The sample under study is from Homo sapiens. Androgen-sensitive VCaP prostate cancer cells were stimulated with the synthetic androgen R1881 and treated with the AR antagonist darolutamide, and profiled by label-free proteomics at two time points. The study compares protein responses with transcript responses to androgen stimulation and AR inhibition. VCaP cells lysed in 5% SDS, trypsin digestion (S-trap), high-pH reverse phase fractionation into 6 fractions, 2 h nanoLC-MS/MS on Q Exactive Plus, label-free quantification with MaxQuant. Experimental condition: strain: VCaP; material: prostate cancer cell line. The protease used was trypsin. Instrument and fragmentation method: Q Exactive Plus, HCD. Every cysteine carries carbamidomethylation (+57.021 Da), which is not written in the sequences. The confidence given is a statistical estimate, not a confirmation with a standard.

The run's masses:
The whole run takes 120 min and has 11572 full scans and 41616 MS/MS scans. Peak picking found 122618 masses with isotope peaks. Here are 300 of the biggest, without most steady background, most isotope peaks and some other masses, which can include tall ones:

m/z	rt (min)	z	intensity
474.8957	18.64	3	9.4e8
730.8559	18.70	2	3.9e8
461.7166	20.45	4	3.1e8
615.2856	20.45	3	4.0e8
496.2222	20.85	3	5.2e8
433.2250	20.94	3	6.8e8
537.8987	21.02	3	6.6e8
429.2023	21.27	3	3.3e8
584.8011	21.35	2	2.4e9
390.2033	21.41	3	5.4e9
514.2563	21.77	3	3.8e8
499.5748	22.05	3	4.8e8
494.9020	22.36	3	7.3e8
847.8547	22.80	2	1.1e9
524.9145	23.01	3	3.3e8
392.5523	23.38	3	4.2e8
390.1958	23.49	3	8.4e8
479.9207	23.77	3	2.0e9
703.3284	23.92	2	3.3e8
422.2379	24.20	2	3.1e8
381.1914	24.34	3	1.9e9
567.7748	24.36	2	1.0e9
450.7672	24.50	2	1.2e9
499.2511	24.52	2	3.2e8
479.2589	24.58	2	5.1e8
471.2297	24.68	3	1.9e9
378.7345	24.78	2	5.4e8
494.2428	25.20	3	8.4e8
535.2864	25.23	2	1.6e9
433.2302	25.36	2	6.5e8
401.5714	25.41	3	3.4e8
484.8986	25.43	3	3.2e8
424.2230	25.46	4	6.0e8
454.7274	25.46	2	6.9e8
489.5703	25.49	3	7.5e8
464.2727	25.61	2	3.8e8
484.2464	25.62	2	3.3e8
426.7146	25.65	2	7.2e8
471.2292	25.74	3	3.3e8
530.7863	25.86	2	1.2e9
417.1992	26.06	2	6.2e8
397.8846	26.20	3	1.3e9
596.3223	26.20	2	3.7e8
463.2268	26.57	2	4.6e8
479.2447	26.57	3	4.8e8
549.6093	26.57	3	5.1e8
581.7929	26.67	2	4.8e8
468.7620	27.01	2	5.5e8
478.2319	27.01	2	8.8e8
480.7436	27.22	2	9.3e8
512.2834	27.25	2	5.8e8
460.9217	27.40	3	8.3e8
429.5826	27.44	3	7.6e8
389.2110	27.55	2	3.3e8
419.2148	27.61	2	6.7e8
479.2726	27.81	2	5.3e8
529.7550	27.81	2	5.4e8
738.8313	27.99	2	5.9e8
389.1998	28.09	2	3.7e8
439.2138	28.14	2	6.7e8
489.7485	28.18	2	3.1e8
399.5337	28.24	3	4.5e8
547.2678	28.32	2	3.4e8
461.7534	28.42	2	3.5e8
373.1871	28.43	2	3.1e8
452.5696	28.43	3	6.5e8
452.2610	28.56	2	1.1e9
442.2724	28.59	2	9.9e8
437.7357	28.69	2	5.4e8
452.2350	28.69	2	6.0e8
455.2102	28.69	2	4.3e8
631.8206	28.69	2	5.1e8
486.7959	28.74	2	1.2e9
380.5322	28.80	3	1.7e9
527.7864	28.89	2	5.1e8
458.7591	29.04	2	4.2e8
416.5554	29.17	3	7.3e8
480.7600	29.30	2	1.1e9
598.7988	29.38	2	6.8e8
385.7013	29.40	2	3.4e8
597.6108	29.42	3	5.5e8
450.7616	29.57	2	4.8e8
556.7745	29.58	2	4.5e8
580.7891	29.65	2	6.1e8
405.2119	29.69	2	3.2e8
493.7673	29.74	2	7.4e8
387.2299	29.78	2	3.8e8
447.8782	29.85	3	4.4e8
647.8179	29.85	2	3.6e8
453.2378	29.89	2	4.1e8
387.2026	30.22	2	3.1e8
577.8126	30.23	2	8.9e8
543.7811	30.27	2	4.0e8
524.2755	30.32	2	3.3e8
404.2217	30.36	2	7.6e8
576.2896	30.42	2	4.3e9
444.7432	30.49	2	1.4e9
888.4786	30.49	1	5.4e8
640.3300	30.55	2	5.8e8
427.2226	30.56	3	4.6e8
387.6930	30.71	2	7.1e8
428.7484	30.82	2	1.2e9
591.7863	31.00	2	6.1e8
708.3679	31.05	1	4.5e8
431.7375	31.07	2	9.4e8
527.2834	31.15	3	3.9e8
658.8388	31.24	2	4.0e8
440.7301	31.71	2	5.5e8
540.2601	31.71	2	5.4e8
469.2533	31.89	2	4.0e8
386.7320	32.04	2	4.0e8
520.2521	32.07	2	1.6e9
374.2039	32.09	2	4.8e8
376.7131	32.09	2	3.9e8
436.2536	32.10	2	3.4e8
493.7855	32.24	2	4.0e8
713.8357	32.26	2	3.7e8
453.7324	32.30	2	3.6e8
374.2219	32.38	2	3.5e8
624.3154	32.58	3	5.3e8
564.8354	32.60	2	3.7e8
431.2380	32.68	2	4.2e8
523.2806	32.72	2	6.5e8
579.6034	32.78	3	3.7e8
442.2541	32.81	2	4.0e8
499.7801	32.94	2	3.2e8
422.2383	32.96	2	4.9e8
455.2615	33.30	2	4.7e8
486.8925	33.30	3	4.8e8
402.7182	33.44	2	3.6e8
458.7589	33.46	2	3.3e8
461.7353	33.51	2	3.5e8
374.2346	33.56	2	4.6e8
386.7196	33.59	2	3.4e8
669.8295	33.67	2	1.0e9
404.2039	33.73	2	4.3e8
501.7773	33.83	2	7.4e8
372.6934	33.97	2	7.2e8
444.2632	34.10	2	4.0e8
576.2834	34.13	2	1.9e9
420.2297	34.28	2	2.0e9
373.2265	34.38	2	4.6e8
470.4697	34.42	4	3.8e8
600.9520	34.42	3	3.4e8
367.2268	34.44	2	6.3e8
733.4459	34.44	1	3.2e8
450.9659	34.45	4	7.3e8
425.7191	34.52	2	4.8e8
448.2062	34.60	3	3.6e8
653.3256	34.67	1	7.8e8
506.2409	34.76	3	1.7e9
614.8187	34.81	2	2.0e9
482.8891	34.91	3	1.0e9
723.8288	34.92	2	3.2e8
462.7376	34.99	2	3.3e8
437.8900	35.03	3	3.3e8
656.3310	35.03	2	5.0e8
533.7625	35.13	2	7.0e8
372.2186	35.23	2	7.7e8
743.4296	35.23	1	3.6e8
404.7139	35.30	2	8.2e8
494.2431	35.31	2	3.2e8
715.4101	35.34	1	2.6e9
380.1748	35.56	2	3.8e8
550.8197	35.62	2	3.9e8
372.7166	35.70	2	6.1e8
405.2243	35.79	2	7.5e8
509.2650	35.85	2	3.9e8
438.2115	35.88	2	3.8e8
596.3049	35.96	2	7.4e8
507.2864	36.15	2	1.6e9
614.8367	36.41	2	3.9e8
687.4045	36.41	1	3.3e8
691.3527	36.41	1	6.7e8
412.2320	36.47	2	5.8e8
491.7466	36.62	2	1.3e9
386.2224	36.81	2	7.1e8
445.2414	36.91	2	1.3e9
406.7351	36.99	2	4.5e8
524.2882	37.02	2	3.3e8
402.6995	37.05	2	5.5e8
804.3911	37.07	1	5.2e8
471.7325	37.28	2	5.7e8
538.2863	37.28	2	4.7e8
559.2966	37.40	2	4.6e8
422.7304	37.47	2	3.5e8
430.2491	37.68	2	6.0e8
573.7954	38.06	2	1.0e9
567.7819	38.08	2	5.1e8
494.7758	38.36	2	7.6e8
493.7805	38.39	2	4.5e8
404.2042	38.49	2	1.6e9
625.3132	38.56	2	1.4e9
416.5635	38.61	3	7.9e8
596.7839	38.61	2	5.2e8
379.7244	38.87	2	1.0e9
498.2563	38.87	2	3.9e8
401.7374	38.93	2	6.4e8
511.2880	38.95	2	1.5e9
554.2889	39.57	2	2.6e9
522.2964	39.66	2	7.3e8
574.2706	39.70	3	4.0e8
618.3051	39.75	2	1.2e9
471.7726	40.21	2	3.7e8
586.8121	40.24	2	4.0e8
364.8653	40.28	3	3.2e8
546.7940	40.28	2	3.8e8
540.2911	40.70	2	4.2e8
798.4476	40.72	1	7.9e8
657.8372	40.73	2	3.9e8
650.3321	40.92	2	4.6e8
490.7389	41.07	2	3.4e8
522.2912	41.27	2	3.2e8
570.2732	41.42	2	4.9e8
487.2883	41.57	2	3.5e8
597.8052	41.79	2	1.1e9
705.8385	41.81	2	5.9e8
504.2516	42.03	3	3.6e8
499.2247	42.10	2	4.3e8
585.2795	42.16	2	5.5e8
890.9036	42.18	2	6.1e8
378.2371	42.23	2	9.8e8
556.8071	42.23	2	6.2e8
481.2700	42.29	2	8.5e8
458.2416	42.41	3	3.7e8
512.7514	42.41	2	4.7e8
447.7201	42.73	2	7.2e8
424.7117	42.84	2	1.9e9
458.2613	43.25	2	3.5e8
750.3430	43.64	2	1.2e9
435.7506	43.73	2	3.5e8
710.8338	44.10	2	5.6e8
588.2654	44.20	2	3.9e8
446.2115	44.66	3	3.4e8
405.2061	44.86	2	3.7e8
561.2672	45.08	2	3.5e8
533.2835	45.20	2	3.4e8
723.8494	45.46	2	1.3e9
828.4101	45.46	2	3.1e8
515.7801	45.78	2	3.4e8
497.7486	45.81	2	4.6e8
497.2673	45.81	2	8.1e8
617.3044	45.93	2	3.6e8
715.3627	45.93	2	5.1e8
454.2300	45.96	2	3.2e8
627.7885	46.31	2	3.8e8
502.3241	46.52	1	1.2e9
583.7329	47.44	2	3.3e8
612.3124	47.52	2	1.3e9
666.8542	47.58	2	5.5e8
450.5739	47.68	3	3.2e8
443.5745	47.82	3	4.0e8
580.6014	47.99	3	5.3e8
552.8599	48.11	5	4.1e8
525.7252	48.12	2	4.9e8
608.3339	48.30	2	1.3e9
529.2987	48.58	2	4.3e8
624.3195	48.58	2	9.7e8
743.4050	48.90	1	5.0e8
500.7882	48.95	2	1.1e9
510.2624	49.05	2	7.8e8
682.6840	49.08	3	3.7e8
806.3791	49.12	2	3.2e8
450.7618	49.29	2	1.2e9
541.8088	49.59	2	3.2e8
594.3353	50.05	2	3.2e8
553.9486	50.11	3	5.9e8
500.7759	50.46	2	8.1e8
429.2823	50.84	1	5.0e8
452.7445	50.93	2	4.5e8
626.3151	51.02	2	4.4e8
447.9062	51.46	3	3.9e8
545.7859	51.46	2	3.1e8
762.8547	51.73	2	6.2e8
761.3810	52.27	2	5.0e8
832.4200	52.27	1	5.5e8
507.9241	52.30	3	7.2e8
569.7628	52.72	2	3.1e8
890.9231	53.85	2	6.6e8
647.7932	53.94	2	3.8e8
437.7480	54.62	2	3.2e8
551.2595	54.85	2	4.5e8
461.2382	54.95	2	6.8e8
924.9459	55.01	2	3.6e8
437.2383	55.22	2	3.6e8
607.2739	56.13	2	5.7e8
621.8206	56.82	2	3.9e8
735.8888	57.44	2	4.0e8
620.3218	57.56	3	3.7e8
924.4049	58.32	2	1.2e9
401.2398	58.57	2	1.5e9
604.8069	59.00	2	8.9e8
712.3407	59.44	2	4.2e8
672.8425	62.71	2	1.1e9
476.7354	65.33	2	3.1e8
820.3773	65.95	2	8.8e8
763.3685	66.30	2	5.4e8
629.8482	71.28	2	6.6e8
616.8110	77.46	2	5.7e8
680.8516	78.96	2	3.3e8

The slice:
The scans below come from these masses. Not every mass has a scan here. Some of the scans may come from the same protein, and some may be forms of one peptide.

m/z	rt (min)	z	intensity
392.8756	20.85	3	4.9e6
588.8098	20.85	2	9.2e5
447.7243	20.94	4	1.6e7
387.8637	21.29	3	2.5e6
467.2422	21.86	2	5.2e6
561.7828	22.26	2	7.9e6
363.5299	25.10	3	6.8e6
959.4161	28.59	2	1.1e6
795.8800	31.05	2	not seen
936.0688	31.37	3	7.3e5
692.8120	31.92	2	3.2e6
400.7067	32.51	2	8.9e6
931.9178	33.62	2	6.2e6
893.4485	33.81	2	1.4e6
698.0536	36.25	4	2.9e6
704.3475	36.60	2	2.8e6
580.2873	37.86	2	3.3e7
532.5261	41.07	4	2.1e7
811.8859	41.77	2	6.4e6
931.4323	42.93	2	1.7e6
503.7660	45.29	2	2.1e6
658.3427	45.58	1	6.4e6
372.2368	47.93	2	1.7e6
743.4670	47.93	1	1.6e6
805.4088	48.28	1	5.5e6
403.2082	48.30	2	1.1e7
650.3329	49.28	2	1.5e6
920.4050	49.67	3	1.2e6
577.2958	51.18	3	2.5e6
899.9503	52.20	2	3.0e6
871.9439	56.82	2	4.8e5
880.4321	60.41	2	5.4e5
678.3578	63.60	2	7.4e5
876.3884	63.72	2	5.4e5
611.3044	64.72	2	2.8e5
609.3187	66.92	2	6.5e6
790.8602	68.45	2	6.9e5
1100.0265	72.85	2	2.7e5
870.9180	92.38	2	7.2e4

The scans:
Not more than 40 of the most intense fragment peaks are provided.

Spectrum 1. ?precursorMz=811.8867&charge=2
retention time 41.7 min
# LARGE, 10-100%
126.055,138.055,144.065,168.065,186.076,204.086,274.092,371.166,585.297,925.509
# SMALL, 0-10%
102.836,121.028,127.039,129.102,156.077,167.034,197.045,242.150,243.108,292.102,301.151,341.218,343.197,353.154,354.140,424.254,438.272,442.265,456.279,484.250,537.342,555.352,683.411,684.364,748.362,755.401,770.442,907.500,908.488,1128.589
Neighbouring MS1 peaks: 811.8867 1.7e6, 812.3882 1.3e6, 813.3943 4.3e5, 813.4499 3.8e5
Call: AVAVTLQSH with O-linked sugar of composition HexNAc2NeuAc1 (+697.254 Da); the site is not settled, 0.90
Protein: Protein YIPF3 (YIPF3, Q9GZM5)
Assignments:
oxonium HexNAc fragment 138.055
oxonium HexNAc fragment 144.065
y1+ 156.077
oxonium HexNAc-2H2O 168.065
oxonium HexNAc-H2O 186.076
oxonium HexNAc 204.086
b3+ 242.150
y2+ 243.108
oxonium NeuAc-H2O 274.092
oxonium NeuAc 292.102
b4+ 341.218
int TLQ 343.197
y3-H2O+ 353.154
y3-NH3+ 354.140
y3+ 371.166
b5-H2O+ 424.254
b5+ 442.265
y4+ 484.250
b6-H2O+ 537.342
b6+ 555.352
y5+ 585.297
b7+ 683.411
y6+ 684.364
y7+ 755.401
b8+ 770.442
Y0+ 925.509
Y1+ 1128.589

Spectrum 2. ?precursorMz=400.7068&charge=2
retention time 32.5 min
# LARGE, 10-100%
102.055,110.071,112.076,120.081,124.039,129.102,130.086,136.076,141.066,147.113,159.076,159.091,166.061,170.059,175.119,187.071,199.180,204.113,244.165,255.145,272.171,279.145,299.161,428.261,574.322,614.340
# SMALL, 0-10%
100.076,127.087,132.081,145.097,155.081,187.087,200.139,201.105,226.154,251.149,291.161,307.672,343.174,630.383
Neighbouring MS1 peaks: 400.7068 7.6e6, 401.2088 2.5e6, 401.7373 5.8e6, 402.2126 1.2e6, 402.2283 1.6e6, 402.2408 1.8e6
Call: no reliable match

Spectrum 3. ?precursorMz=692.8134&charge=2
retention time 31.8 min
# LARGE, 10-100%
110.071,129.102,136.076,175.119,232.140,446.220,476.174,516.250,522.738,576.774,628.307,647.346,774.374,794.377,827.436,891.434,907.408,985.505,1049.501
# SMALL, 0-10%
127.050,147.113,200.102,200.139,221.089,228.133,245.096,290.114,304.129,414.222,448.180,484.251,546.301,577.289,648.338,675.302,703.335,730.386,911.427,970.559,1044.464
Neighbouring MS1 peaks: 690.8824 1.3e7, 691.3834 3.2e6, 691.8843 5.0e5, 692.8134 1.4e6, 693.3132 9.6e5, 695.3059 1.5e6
Call: N[Deamidated]GYGTPM[Oxidation]TSNAVR, 0.98
Protein: Junctional adhesion molecule A (F11R, Q9Y624)
Assignments:
imm. Y 136.076
y1+ 175.119
int GY 221.089
int PM[Oxidation] 245.096
y8-CH4SO++ 414.222
y8++ 446.220
b5-H2O+ 476.174
y10-H2O++ 516.250
y5+ 546.301
y6+ 647.346
y7-CH4SO+ 730.386
y7+ 794.377
y8-CH4SO+ 827.436
y8+ 891.434
y10-CH4SO+ 985.505
y10+ 1049.501

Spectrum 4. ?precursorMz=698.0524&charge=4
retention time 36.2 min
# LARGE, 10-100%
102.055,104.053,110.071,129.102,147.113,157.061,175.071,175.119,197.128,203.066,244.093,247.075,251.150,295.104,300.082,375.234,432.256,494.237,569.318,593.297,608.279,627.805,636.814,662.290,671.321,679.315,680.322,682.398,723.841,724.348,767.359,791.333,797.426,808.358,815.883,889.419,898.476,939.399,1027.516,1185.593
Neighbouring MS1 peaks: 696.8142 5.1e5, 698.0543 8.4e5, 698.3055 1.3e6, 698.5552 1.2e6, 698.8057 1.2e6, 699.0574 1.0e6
Call: LHNENAEMDSDSSSSGTETDLHGSLR, 0.99
Protein: Ubiquitin-conjugating enzyme E2 Z (UBE2Z, Q9H832)
Assignments:
imm. E 102.055
imm. M 104.053
imm. H 110.071
int SS-H2O 157.061
int SS 175.071
y1+ 175.119
int DS 203.066
int NE 244.093
int MD 247.075
b2+ 251.150
y3+ 375.234
y4+ 432.256
b4+ 494.237
y5+ 569.318
y11++ 593.297
b5+ 608.279
y12-H2O++ 627.805
y12++ 636.814
b6-NH3+ 662.290
y13-H2O++ 671.321
b6+ 679.315
y13++ 680.322
y6+ 682.398
y14++ 723.841
y14++ 13C 724.348
y15++ 767.359
b7-NH3+ 791.333
y7+ 797.426
b7+ 808.358
y8+ 898.476
b8+ 939.399
y9+ 1027.516
y11+ 1185.593

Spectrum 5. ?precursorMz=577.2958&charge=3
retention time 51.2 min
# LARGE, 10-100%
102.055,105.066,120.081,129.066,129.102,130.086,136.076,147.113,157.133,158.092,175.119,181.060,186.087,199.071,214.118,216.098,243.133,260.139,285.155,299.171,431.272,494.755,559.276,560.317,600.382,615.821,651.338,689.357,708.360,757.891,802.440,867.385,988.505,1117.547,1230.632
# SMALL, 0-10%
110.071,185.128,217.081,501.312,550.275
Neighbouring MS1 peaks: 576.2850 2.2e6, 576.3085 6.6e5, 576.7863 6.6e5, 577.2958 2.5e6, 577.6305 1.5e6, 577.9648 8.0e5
Call: SQVNALEGELEEQRK, 0.99
Protein: Huntingtin-interacting protein 1-related protein (HIP1R, O75146)
Assignments:
imm. E 102.055
y1-H2O+ 129.102
y1-NH3+ 130.086
y1+ 147.113
int AL-CO 157.133
int NA-CO 158.092
int AL 185.128
int NA 186.087
b2-NH3+ 199.071
int VN 214.118
b2+ 216.098
int LE 243.133
int VNA 285.155
int NAL 299.171
y3+ 431.272
y8++ 494.755
y9-H2O++ 550.275
y9++ 559.276
y4+ 560.317
y10++ 615.821
y11++ 651.338
y5+ 689.357
y12++ 708.360
y13++ 757.891
y6+ 802.440
y8+ 988.505
y9+ 1117.547
y10+ 1230.632

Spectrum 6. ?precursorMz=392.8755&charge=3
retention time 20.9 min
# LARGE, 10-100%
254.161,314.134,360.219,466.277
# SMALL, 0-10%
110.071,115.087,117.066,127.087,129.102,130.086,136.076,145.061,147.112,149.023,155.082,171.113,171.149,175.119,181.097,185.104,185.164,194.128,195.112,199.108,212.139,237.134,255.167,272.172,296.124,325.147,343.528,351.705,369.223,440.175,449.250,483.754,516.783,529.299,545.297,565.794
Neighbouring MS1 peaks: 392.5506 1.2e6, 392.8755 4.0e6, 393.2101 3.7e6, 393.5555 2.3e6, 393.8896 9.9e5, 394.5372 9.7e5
Call: SGPTDPRPPPR, 0.99
Protein: Transcription factor p65 (RELA, Q04206)
Assignments:
a2+ 117.066
int GP-CO 127.087
b2+ 145.061
int GP 155.082
int PT-CO 171.113
y1+ 175.119
int PT-H2O 181.097
int PP 195.112
int PT 199.108
y2-H2O+ 254.161
y2+ 272.172
int PTD-H2O 296.124
int PTD 314.134
b4-H2O+ 325.147
y6-NH3++ 351.705
y6++ 360.219
y3+ 369.223
b5-H2O+ 440.175
y4-NH3+ 449.250
y4+ 466.277
y9++ 516.783
y10++ 545.297

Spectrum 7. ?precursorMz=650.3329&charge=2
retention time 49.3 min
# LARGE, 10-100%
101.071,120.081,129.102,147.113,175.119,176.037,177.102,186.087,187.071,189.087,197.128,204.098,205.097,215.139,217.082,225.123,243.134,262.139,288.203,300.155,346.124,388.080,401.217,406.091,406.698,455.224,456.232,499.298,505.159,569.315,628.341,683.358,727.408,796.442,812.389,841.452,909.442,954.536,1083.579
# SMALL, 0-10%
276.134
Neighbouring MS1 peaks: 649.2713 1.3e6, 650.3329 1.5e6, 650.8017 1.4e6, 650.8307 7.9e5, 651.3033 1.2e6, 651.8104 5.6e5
Call: SEELNVEPGLGR, 0.99
Protein: ETS domain-containing protein Elk-1 (ELK1, P19419)
Assignments:
y1+ 175.119
a2+ 189.087
int EL-CO 215.139
b2+ 217.082
int EL-H2O 225.123
int EL 243.134
b3+ 346.124
y5+ 499.298
y6+ 628.341
y7+ 727.408
y8+ 841.452
y9+ 954.536
y10+ 1083.579

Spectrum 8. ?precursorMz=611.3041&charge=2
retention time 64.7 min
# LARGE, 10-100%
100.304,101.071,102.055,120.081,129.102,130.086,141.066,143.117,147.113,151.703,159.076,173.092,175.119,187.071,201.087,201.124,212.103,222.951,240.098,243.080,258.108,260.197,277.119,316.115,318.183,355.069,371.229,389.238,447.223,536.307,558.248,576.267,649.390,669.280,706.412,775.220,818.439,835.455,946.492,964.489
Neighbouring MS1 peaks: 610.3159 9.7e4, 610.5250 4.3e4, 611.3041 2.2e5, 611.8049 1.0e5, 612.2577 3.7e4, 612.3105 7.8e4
Call: ADAEEGIFEIK, 0.99
Protein: TBC1 domain family member 2A (TBC1D2, Q9BYX2)
Assignments:
imm. E 102.055
imm. F 120.081
y1-H2O+ 129.102
y1-NH3+ 130.086
y1+ 147.113
a2+ 159.076
int AE-CO 173.092
b2+ 187.071
int AE 201.087
b3-H2O+ 240.098
b3+ 258.108
y2+ 260.197
int FE 277.119
int DAE 316.115
int GIF 318.183
y3-H2O+ 371.229
y3+ 389.238
int EGIF 447.223
y4+ 536.307
y5+ 649.390
y6+ 706.412
y7+ 835.455
y8-H2O+ 946.492
y8+ 964.489

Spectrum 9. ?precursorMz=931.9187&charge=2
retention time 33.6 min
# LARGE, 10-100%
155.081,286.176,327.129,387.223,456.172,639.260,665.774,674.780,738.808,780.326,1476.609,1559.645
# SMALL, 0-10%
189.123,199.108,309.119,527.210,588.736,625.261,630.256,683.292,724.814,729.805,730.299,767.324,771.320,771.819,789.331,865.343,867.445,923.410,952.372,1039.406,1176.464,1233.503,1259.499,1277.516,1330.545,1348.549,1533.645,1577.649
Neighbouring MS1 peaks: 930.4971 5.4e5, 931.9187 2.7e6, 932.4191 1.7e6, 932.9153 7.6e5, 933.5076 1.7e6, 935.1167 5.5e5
Call: [Gln->pyro-Glu]-QSQEASNHSSHTAQTPGI, 0.99
Protein: Large ribosomal subunit protein bL17m (MRPL17, Q9NRX2)
Assignments:
int PG 155.081
y2+ 189.123
int TP 199.108
y3+ 286.176
b3-H2O+ 309.119
b3+ 327.129
y4+ 387.223
b4+ 456.172
b5+ 527.210
b11++ 588.736
b12-H2O++ 630.256
b12++ 639.260
b13-H2O++ 665.774
b13++ 674.780
b14-H2O++ 729.805
b14-NH3++ 730.299
b14++ 738.808
b15-H2O++ 780.326
b15++ 789.331
b8+ 865.343
parent-NH3++ 923.410
b9+ 952.372
b10+ 1039.406
b11+ 1176.464
b12-H2O+ 1259.499
b12+ 1277.516
b13-H2O+ 1330.545
b13+ 1348.549
b14+ 1476.609
b15-H2O+ 1559.645
b15+ 1577.649

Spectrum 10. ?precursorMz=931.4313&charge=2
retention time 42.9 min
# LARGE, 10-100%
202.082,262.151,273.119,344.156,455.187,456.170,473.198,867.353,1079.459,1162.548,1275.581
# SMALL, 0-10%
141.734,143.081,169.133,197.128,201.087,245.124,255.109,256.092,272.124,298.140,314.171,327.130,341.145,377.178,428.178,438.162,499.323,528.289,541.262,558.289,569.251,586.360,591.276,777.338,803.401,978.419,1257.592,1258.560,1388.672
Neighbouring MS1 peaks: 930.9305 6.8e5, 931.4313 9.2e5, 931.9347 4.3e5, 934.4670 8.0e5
Call: VPEASSEPFDTSSPQAGR, 0.60
Protein: Zinc fingers and homeoboxes protein 3 (ZHX3, Q9H4I2), if the peptide is right
Assignments:
a2+ 169.133
b2+ 197.128
y5+ 528.289
y8+ 803.401
y11+ 1162.548

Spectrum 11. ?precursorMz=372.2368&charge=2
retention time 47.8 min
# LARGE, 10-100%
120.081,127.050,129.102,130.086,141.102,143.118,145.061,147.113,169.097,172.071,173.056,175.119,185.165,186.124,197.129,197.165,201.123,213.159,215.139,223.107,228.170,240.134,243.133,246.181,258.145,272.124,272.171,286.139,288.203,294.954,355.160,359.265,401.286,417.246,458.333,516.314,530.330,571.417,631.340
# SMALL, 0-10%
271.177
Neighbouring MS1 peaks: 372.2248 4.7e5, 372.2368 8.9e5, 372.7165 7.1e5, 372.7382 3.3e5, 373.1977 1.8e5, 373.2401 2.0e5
Call: DGIVIVK, 0.99
Protein: Zinc finger protein with KRAB and SCAN domains 1 (ZKSCAN1, P17029)
Assignments:
y1-H2O+ 129.102
y1-NH3+ 130.086
a2+ 145.061
y1+ 147.113
b2+ 173.056
y2-H2O+ 228.170
y2+ 246.181
a3+ 258.145
b3+ 286.139
y3+ 359.265
y4+ 458.333
y5+ 571.417

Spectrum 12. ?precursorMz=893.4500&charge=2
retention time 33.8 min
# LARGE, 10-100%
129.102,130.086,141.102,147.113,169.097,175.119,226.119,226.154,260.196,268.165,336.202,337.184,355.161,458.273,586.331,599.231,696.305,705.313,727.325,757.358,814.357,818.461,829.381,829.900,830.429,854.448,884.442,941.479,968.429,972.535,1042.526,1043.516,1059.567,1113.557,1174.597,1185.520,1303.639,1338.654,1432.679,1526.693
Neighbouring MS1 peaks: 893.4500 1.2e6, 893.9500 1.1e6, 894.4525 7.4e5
Call: KPQEEDSPGPSTSSVLK, 0.99
Protein: Selenoprotein S (SELENOS, Q9BQE4)
Assignments:
y1-H2O+ 129.102
y1-NH3+ 130.086
y1+ 147.113
int PQ 226.119
b2+ 226.154
y2+ 260.196
b3-H2O+ 336.202
b3-NH3+ 337.184
int PQE 355.161
int PQEED 599.231
b14-H2O++ 705.313
b6+ 727.325
b7+ 814.357
y8+ 818.461
parent-H2O++ 884.442
b9+ 968.429
y10+ 972.535
y11+ 1059.567
y12+ 1174.597
y13+ 1303.639
y14+ 1432.679
b15+ 1526.693

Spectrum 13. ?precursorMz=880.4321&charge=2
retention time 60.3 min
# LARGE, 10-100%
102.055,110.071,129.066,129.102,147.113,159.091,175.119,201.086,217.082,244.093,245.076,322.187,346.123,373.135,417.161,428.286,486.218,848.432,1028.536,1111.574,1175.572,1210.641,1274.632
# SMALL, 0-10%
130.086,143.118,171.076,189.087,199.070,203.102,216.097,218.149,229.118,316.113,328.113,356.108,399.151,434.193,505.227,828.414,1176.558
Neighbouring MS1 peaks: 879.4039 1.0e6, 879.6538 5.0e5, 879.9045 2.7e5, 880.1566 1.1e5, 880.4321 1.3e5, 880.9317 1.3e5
Call: NEEIVM[Oxidation]PEEQTGLVR, 0.90
Protein: Golgi-specific brefeldin A-resistance guanine nucleotide exchange factor 1 (GBF1, Q92538)
Assignments:
imm. E 102.055
y1+ 175.119
a2+ 216.097
b2+ 244.093
b3-NH3+ 356.108
b3+ 373.135
b4+ 486.218
parent-CH4SO++ 848.432
y9+ 1028.536
y10-CH4SO+ 1111.574
y10+ 1175.572
y11-CH4SO+ 1210.641
y11+ 1274.632

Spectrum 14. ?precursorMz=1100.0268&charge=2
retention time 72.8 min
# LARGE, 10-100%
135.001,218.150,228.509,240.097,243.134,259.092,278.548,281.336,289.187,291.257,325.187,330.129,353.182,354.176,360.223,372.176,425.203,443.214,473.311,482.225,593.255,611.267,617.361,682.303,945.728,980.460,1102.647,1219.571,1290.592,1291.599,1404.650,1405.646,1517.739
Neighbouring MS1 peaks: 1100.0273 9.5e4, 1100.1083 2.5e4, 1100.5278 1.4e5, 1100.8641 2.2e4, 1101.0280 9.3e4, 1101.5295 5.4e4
Call: [Gln->pyro-Glu]-QQLEEALNASQEEEGSLAAAK, 0.99
Protein: Cingulin (CGN, Q9P2M7)
Assignments:
y2+ 218.150
b2+ 240.097
int LE 243.134
int EE 259.092
y3+ 289.187
a3+ 325.187
int EEA 330.129
b3+ 353.182
y4+ 360.223
int LEE 372.176
int LEEA 443.214
y5+ 473.311
b4+ 482.225
b5-H2O+ 593.255
b5+ 611.267
y7+ 617.361
b6+ 682.303
b9+ 980.460
y12+ 1219.571
y14+ 1404.650
y14+ 13C 1405.646
y15+ 1517.739

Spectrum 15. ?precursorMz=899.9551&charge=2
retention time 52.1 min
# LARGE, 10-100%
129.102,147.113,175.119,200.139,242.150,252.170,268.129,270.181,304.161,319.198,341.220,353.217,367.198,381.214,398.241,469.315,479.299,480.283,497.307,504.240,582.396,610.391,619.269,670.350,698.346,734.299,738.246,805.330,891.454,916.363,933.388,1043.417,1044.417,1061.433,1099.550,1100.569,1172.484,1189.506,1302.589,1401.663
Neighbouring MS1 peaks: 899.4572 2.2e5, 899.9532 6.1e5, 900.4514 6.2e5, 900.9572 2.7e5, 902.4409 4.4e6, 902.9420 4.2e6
Call: [Formyl]-KIQVLQQQADDAEER, 0.90
Protein: Isoform 2 of Tropomyosin alpha-3 chain (TPM3, P06753-2) (or a close relative)
Assignments:
a1+ 129.102
y1+ 175.119
int IQ 242.150
b2-H2O+ 252.170
b2+ 270.181
y2+ 304.161
int IQV 341.220
b3-NH3+ 381.214
b3+ 398.241
a4+ 469.315
b4-H2O+ 479.299
b4-NH3+ 480.283
b4+ 497.307
y4+ 504.240
a5+ 582.396
b5+ 610.391
y5+ 619.269
y6+ 734.299
y7+ 805.330
y8-NH3+ 916.363
y8+ 933.388
y9-NH3+ 1044.417
y10-NH3+ 1172.484
y10+ 1189.506
y11+ 1302.589
y12+ 1401.663

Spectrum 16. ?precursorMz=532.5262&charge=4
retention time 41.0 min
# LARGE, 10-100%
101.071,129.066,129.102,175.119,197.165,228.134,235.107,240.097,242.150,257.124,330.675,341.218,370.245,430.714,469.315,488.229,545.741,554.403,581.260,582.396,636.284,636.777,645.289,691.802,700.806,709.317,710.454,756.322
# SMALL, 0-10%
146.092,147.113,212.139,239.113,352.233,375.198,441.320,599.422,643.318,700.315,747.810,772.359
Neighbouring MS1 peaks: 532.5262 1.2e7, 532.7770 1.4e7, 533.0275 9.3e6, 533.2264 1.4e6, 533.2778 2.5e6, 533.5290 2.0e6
Call: KIQVLQQQADDAEERAER, 0.99
Protein: Isoform 2 of Tropomyosin alpha-3 chain (TPM3, P06753-2) (or a close relative)
Assignments:
imm. Q 101.071
y1+ 175.119
int QV 228.134
int IQ 242.150
int QQ 257.124
y5++ 330.675
int IQV 341.218
b3-H2O+ 352.233
b3+ 370.245
y3+ 375.198
y7++ 430.714
a4+ 441.320
b4+ 469.315
y8++ 488.229
y9++ 545.741
a5+ 554.403
y10++ 581.260
b5+ 582.396
y11-H2O++ 636.284
y11-NH3++ 636.777
y5-NH3+ 643.318
y11++ 645.289
y12-H2O++ 700.315
y12-NH3++ 700.806
y12++ 709.317
b6+ 710.454
y6-NH3+ 772.359

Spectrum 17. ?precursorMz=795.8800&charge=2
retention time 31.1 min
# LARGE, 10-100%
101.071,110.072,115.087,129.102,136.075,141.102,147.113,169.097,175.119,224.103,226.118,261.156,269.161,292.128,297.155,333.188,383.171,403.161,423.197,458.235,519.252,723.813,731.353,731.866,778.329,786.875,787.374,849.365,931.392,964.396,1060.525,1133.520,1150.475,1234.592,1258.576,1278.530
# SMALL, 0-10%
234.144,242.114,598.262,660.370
Call: ETARPSCEIVDGTR, 0.90
Protein: Golgi-specific brefeldin A-resistance guanine nucleotide exchange factor 1 (GBF1, Q92538)
Assignments:
y1+ 175.119
y3+ 333.188
b4+ 458.235
y6+ 660.370
y13++ 731.353
parent-H2O++ 786.875
parent-NH3++ 787.374
b8+ 931.392
y10+ 1133.520
b11+ 1258.576

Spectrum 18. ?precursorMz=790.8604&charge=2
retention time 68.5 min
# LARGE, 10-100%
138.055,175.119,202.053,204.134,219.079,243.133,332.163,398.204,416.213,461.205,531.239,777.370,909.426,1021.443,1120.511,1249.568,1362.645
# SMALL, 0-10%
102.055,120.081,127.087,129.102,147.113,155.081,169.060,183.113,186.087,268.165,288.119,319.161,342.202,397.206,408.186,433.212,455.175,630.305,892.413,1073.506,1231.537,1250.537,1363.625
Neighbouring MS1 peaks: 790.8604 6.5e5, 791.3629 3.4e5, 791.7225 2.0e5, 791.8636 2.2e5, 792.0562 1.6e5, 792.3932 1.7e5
Call: AM[Oxidation]IEVEDFVDPN[Deamidated]GK, 0.99
Protein: Golgi-specific brefeldin A-resistance guanine nucleotide exchange factor 1 (GBF1, Q92538)
Assignments:
imm. E 102.055
imm. F 120.081
y1-H2O+ 129.102
y1+ 147.113
b2-CH4SO+ 155.081
y2+ 204.134
b2+ 219.079
int IE 243.133
b3-CH4SO+ 268.165
y3+ 319.161
b3+ 332.163
int IEV 342.202
b4-CH4SO+ 397.206
y4-H2O+ 398.204
y4+ 416.213
a4+ 433.212
b4+ 461.205
y5+ 531.239
y6+ 630.305
y7+ 777.370
y8+ 892.413
y9+ 1021.443
y10+ 1120.511
y11-H2O+ 1231.537
y11+ 1249.568
y12+ 1362.645

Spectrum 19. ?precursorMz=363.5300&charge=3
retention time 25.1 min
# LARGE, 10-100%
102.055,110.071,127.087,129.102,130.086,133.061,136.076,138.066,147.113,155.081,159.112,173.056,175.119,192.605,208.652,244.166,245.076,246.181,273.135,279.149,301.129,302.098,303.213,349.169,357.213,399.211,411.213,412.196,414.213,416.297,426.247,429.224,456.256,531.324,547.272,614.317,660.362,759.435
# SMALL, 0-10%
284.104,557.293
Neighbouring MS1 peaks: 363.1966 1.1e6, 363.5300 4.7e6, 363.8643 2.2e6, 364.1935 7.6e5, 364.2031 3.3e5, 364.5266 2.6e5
Call: KYHIGDEVK, 0.99
Protein: Protein RRP5 homolog (PDCD11, Q14690)
Assignments:
imm. E 102.055
imm. H 110.071
y1-H2O+ 129.102
y1-NH3+ 130.086
imm. Y 136.076
y1+ 147.113
int GD 173.056
int DE 245.076
y2+ 246.181
int YH-CO 273.135
int YH 301.129
int GDE 302.098
b6-NH3++ 349.169
y3-H2O+ 357.213
y7++ 399.211
b3-H2O+ 411.213
b3-NH3+ 412.196
int YHI 414.213
b3+ 429.224
y5+ 547.272

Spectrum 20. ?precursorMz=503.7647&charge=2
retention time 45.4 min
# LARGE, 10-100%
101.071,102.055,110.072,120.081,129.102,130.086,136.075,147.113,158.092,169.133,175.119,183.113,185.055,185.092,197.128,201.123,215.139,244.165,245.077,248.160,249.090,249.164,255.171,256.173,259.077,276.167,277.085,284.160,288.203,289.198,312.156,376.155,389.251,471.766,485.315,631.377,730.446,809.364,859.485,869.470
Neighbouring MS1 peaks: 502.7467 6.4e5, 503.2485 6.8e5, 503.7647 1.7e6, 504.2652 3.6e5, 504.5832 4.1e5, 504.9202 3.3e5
Call: M[Oxidation]EVELITR, 0.99
Protein: Negative elongation factor B (NELFB, Q8WX92)
Assignments:
imm. E 102.055
y1-NH3+ 158.092
y1+ 175.119
a2+ 249.090
b2-H2O+ 259.077
y2+ 276.167
b2+ 277.085
b3-CH4SO+ 312.156
b3+ 376.155
y3+ 389.251
parent-CH4SO++ 471.766
y5+ 631.377
y6+ 730.446
y7+ 859.485

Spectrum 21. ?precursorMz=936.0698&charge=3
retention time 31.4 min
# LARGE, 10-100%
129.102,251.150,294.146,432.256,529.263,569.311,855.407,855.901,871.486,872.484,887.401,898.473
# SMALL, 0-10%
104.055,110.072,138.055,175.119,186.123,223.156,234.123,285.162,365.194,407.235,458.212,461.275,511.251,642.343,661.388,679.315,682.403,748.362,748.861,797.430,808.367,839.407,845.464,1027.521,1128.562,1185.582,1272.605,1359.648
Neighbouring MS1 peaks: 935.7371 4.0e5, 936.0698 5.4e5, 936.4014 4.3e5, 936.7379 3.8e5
Call: LHNENAEM[Oxidation]DSDSSSSGTETDLHGSLR with an M+1 precursor, 0.99
Protein: Ubiquitin-conjugating enzyme E2 Z (UBE2Z, Q9H832)
Assignments:
imm. M 104.055
imm. H 110.072
y1+ 175.119
a2+ 223.156
b2+ 251.150
y5++ 285.162
b3+ 365.194
y4+ 432.256
y5+ 569.311
b6+ 679.315
y6+ 682.403
y7+ 797.430
b7+ 808.367
y8+ 898.473
y9+ 1027.521
y10+ 1128.562
y11+ 1185.582
y12+ 1272.605
y13+ 1359.648

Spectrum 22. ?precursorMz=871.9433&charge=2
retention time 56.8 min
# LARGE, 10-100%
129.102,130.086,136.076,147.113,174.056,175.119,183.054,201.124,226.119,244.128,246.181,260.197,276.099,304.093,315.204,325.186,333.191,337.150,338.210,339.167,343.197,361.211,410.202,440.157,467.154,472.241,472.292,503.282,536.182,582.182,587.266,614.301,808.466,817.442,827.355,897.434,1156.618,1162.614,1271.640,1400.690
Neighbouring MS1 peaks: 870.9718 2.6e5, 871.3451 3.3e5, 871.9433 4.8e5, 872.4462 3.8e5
Call: [Formyl]-SKVEDPEINSIQDIK, 0.85
Protein: Protein RRP5 homolog (PDCD11, Q14690)
Assignments:
y1-H2O+ 129.102
y1-NH3+ 130.086
y1+ 147.113
int SI 201.124
b2-H2O+ 226.119
b2+ 244.128
y2+ 260.197
a3+ 315.204
b3-H2O+ 325.186
b3+ 343.197
b4+ 472.241
y4+ 503.282
b5+ 587.266
y7+ 817.442
y10+ 1156.618
y11+ 1271.640
y12+ 1400.690

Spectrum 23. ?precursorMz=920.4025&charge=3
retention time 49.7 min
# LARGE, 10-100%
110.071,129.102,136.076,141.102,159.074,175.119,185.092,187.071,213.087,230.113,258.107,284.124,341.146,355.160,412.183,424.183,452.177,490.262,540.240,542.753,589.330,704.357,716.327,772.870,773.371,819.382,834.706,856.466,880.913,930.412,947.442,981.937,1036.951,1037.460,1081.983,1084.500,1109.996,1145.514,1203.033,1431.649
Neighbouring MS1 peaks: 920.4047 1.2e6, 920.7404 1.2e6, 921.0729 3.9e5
Call: ADAPDAGAQSDSELPSYHQN[Deamidated]DVSLDR, 0.99
Protein: Golgi-specific brefeldin A-resistance guanine nucleotide exchange factor 1 (GBF1, Q92538)
Assignments:
imm. H 110.071
imm. Y 136.076
a2+ 159.074
y1+ 175.119
int PS 185.092
b2+ 187.071
int PD 213.087
a3+ 230.113
b3+ 258.107
int DAP 284.124
int PDAG 341.146
b4+ 355.160
int PDAGA 412.183
b5-H2O+ 452.177
y4+ 490.262
int PDAGAQ 540.240
y9++ 542.753
y5+ 589.330
y6+ 704.357
y12++ 716.327
y13++ 772.870
y13++ 13C 773.371
y7+ 819.382
y23+++ 834.706
y15++ 880.913
y8-NH3+ 930.412
y8+ 947.442
y17++ 981.937
y18-H2O++ 1036.951
y18-NH3++ 1037.460
y9+ 1084.500
y20++ 1109.996
y21++ 1145.514
y22++ 1203.033
y12+ 1431.649

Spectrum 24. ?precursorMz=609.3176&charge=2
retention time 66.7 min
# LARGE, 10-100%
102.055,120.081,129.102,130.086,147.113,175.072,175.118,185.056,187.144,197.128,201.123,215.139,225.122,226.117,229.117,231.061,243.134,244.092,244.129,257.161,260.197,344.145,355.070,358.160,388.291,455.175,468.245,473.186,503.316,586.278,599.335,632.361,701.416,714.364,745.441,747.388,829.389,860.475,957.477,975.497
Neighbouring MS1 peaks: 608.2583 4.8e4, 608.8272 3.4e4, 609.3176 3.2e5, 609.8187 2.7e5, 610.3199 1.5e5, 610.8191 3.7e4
Call: [Formyl]-TIDDLEDKLK, 0.85
Protein: Isoform 2 of Tropomyosin alpha-3 chain (TPM3, P06753-2)
Assignments:
a1+ 102.055
y1-H2O+ 129.102
y1-NH3+ 130.086
y1+ 147.113
int ID-CO 201.123
a2+ 215.139
b2-H2O+ 225.122
int ID 229.117
int DD 231.061
b2+ 243.134
int DK 244.129
y2+ 260.197
int IDD 344.145
b3+ 358.160
y3+ 388.291
b4-H2O+ 455.175
b4+ 473.186
y4+ 503.316
y5+ 632.361
y6+ 745.441
y7+ 860.475
y8+ 975.497

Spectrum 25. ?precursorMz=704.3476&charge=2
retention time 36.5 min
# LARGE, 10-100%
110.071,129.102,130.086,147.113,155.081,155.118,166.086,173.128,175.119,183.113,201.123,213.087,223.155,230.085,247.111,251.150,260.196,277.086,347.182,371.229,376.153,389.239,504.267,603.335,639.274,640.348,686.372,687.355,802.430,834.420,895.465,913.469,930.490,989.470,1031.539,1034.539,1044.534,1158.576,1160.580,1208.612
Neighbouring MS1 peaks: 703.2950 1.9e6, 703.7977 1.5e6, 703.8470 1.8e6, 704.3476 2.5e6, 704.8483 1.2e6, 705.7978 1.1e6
Call: VM[Oxidation]ETQAQVDELK with an M+1 precursor, 0.90
Protein: Vesicle-associated membrane protein 7 (VAMP7, P51809)
Assignments:
y1-H2O+ 129.102
y1-NH3+ 130.086
y1+ 147.113
b2-CH4SO+ 183.113
b2+ 247.111
y2+ 260.196
y3-H2O+ 371.229
b3+ 376.153
y3+ 389.239
y4+ 504.267
y5+ 603.335
y7+ 802.430
y8-NH3+ 913.469
y8+ 930.490
y9+ 1031.539
y10+ 1160.580

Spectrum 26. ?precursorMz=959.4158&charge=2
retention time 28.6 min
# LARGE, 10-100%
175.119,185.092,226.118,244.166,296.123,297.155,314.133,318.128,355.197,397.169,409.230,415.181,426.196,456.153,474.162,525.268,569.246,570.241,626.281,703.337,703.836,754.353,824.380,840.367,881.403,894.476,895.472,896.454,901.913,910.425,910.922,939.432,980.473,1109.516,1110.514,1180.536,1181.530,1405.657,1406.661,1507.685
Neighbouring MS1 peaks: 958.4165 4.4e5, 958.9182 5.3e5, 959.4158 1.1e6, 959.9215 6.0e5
Call: no reliable match

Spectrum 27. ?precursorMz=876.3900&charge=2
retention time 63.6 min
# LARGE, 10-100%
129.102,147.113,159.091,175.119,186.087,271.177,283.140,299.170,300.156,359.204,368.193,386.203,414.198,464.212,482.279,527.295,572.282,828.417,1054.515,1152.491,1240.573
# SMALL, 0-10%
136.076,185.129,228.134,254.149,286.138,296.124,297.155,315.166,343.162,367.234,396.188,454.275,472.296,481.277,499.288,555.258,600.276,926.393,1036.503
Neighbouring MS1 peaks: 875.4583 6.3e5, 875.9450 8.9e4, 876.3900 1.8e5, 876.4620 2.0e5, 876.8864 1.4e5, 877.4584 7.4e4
Call: AGGLDWPEATEVS[Phospho]PSR, 0.95
Protein: Plakophilin-3 (PKP3, Q9Y446)
Assignments:
imm. W 159.091
y1+ 175.119
b3+ 186.087
int GGL 228.134
a4+ 271.177
int GLD 286.138
b4+ 299.170
int GGLD 343.162
y3+ 359.204
a5+ 386.203
b5-H2O+ 396.188
b5+ 414.198
y5-H3PO4+ 527.295
a6+ 572.282
b6+ 600.276
y8-H3PO4+ 828.417
y8+ 926.393
y10-H3PO4+ 1054.515
y10+ 1152.491

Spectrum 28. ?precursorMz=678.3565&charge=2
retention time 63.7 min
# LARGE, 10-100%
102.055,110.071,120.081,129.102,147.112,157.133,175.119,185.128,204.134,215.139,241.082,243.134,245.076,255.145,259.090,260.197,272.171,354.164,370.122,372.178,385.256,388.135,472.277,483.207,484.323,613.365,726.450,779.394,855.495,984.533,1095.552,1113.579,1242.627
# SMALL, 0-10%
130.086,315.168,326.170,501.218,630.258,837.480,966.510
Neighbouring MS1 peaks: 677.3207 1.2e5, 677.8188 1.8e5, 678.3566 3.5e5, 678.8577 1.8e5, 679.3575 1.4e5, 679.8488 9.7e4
Call: LEEEELEVLPR, 0.99
Protein: E3 ubiquitin-protein ligase TRIM11 (TRIM11, Q96F44)
Assignments:
imm. E 102.055
y1+ 175.119
a2+ 215.139
int EE-H2O 241.082
b2+ 243.134
y2-NH3+ 255.145
int EE 259.090
y2+ 272.171
b3-H2O+ 354.164
int EEE-H2O 370.122
b3+ 372.178
y3+ 385.256
int EEE 388.135
b4-H2O+ 483.207
y4+ 484.323
b4+ 501.218
y5+ 613.365
b5+ 630.258
y6+ 726.450
y7-H2O+ 837.480
y7+ 855.495
y8+ 984.533
y9+ 1113.579
y10+ 1242.627

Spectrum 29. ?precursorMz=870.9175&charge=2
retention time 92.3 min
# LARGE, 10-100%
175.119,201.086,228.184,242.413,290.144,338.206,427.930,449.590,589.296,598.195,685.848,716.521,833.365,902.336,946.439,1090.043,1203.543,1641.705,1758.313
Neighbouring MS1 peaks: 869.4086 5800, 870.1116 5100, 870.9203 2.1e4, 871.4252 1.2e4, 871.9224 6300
Call: [Gln->pyro-Glu]-QLLAEQELDELADDR, 0.99
Protein: Isoform C of Syntaxin-16 (STX16, O14662-3)
Assignments:
y1+ 175.119
int AE 201.086
y2+ 290.144
b3+ 338.206
y5+ 589.296
y7+ 833.365
y8+ 946.439
y10+ 1203.543

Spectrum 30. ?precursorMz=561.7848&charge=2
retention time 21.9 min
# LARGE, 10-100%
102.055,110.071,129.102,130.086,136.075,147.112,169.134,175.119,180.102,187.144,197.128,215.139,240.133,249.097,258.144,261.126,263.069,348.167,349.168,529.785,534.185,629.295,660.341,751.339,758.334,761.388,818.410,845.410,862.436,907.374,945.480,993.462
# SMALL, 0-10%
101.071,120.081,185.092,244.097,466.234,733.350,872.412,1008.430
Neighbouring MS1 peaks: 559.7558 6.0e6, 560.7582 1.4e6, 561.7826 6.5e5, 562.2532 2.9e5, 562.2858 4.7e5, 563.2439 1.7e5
Call: LM[Oxidation]TTGNNTVR, 0.90
Protein: Ubiquitin-conjugating enzyme E2 Z (UBE2Z, Q9H832)
Assignments:
y1+ 175.119
b2-CH4SO+ 197.128
b2+ 261.126
parent-CH4SO++ 529.785
y6+ 660.341
y7+ 761.388
y8-NH3+ 845.410
y8+ 862.436
y9-CH4SO+ 945.480

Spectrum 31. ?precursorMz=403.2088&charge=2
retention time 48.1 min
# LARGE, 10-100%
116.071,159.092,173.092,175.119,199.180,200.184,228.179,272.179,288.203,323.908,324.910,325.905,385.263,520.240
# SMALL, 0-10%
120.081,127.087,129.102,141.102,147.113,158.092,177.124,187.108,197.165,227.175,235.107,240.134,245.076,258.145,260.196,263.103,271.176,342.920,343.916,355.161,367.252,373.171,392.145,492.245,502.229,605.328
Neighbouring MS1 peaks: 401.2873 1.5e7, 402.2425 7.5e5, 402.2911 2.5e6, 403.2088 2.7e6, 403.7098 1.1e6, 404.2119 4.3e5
Call: KEDFLGP, 0.99
Protein: Plakophilin-3 (PKP3, Q9Y446)
Assignments:
y1+ 116.071
imm. F 120.081
y2+ 173.092
int DF-CO 235.107
b2-H2O+ 240.134
int ED 245.076
b2+ 258.145
int DF 263.103
b3-H2O+ 355.161
b3+ 373.171
int EDF 392.145
a4+ 492.245
b4-H2O+ 502.229
b4+ 520.240

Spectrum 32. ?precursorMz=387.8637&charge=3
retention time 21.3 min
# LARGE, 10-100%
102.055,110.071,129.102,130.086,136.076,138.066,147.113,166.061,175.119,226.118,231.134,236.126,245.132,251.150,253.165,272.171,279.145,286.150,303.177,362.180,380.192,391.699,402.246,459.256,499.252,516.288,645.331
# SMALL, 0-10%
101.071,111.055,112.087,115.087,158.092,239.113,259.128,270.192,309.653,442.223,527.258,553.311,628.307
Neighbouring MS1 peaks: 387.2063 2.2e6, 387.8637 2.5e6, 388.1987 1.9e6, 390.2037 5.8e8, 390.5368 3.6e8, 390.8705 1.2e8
Call: [Formyl]-HLTHENVQR, 0.90
Protein: Splicing factor 3A subunit 3 (SF3A3, Q12874)
Assignments:
imm. Q 101.071
imm. E 102.055
imm. H 110.071
imm. R-NH3 112.087
a1+ 138.066
y1-NH3+ 158.092
b1+ 166.061
y1+ 175.119
int TH 239.113
a2+ 251.150
b4++ 259.128
b2+ 279.145
y2-NH3+ 286.150
y2+ 303.177
b3-H2O+ 362.180
b3+ 380.192
y6++ 391.699
y3+ 402.246
y7++ 442.223
y4+ 516.288
y5-NH3+ 628.307
y5+ 645.331

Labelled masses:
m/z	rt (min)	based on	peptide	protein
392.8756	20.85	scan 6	SGPTDPRPPPR	RELA
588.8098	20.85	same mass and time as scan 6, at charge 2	SGPTDPRPPPR	RELA
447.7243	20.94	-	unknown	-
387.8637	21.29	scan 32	[Formyl]-HLTHENVQR	SF3A3
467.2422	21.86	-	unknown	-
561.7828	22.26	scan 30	LM[Oxidation]TTGNNTVR	UBE2Z
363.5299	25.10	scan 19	KYHIGDEVK	PDCD11
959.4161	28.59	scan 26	unknown	-
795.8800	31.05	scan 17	ETARPSCEIVDGTR	GBF1
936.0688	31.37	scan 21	LHNENAEM[Oxidation]DSDSSSSGTETDLHGSLR with an M+1 precursor	UBE2Z
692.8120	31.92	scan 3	N[Deamidated]GYGTPM[Oxidation]TSNAVR	F11R
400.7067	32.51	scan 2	unknown	-
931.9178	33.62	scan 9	[Gln->pyro-Glu]-QSQEASNHSSHTAQTPGI	MRPL17
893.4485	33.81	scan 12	KPQEEDSPGPSTSSVLK	SELENOS
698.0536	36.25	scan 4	LHNENAEMDSDSSSSGTETDLHGSLR	UBE2Z
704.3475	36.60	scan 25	VM[Oxidation]ETQAQVDELK with an M+1 precursor	VAMP7
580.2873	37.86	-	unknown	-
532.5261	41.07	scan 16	KIQVLQQQADDAEERAER	TPM3 (or a close relative)
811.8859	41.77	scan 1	AVAVTLQSH + O-linked sugar of composition HexNAc2NeuAc1 (+697.254 Da) (site open)	YIPF3
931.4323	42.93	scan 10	VPEASSEPFDTSSPQAGR (uncertain)	ZHX3, if the peptide is right
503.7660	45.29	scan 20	M[Oxidation]EVELITR	NELFB
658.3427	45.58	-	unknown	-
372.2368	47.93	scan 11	DGIVIVK	ZKSCAN1
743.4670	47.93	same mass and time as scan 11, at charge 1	DGIVIVK	ZKSCAN1
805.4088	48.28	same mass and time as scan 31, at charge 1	KEDFLGP	PKP3
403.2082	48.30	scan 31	KEDFLGP	PKP3
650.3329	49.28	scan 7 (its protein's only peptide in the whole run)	SEELNVEPGLGR	ELK1 (rests on one peptide)
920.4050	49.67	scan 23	ADAPDAGAQSDSELPSYHQN[Deamidated]DVSLDR	GBF1
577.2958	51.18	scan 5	SQVNALEGELEEQRK	HIP1R
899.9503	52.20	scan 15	[Formyl]-KIQVLQQQADDAEER	TPM3 (or a close relative)
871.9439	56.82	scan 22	[Formyl]-SKVEDPEINSIQDIK	PDCD11
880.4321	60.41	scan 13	NEEIVM[Oxidation]PEEQTGLVR	GBF1
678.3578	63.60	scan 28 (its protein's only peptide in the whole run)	LEEEELEVLPR	TRIM11 (rests on one peptide)
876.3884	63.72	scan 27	AGGLDWPEATEVS[Phospho]PSR	PKP3
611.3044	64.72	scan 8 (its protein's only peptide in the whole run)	ADAEEGIFEIK	TBC1D2 (rests on one peptide)
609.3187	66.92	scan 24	[Formyl]-TIDDLEDKLK	TPM3
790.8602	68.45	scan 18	AM[Oxidation]IEVEDFVDPN[Deamidated]GK	GBF1
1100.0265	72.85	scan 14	[Gln->pyro-Glu]-QQLEEALNASQEEEGSLAAAK	CGN
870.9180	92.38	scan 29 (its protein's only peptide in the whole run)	[Gln->pyro-Glu]-QLLAEQELDELADDR	STX16 (rests on one peptide)

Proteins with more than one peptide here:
- Scans 4, 21 and 30: 2 peptides of Ubiquitin-conjugating enzyme E2 Z (UBE2Z, Q9H832). These scans cover residues 167-176 and 328-353 of its 354 residues.
- Scans 13, 17, 18 and 23: 4 peptides of Golgi-specific brefeldin A-resistance guanine nucleotide exchange factor 1 (GBF1, Q92538). These scans cover residues 608-621, 882-896, 1047-1060 and 1290-1315 of its 1860 residues.
- Scans 15, 16 and 24: 3 peptides of Isoform 2 of Tropomyosin alpha-3 chain (TPM3, P06753-2). These scans cover residues 13-30 and 216-225 of its 248 residues. 2 of the peptides could also come from a close relative.
- Scans 19 and 22: 2 peptides of Protein RRP5 homolog (PDCD11, Q14690). These scans cover residues 496-504 and 1308-1322 of its 1871 residues.
- Scans 27 and 31: 2 peptides of Plakophilin-3 (PKP3, Q9Y446). These scans cover residues 226-241 and 791-797 of its 797 residues.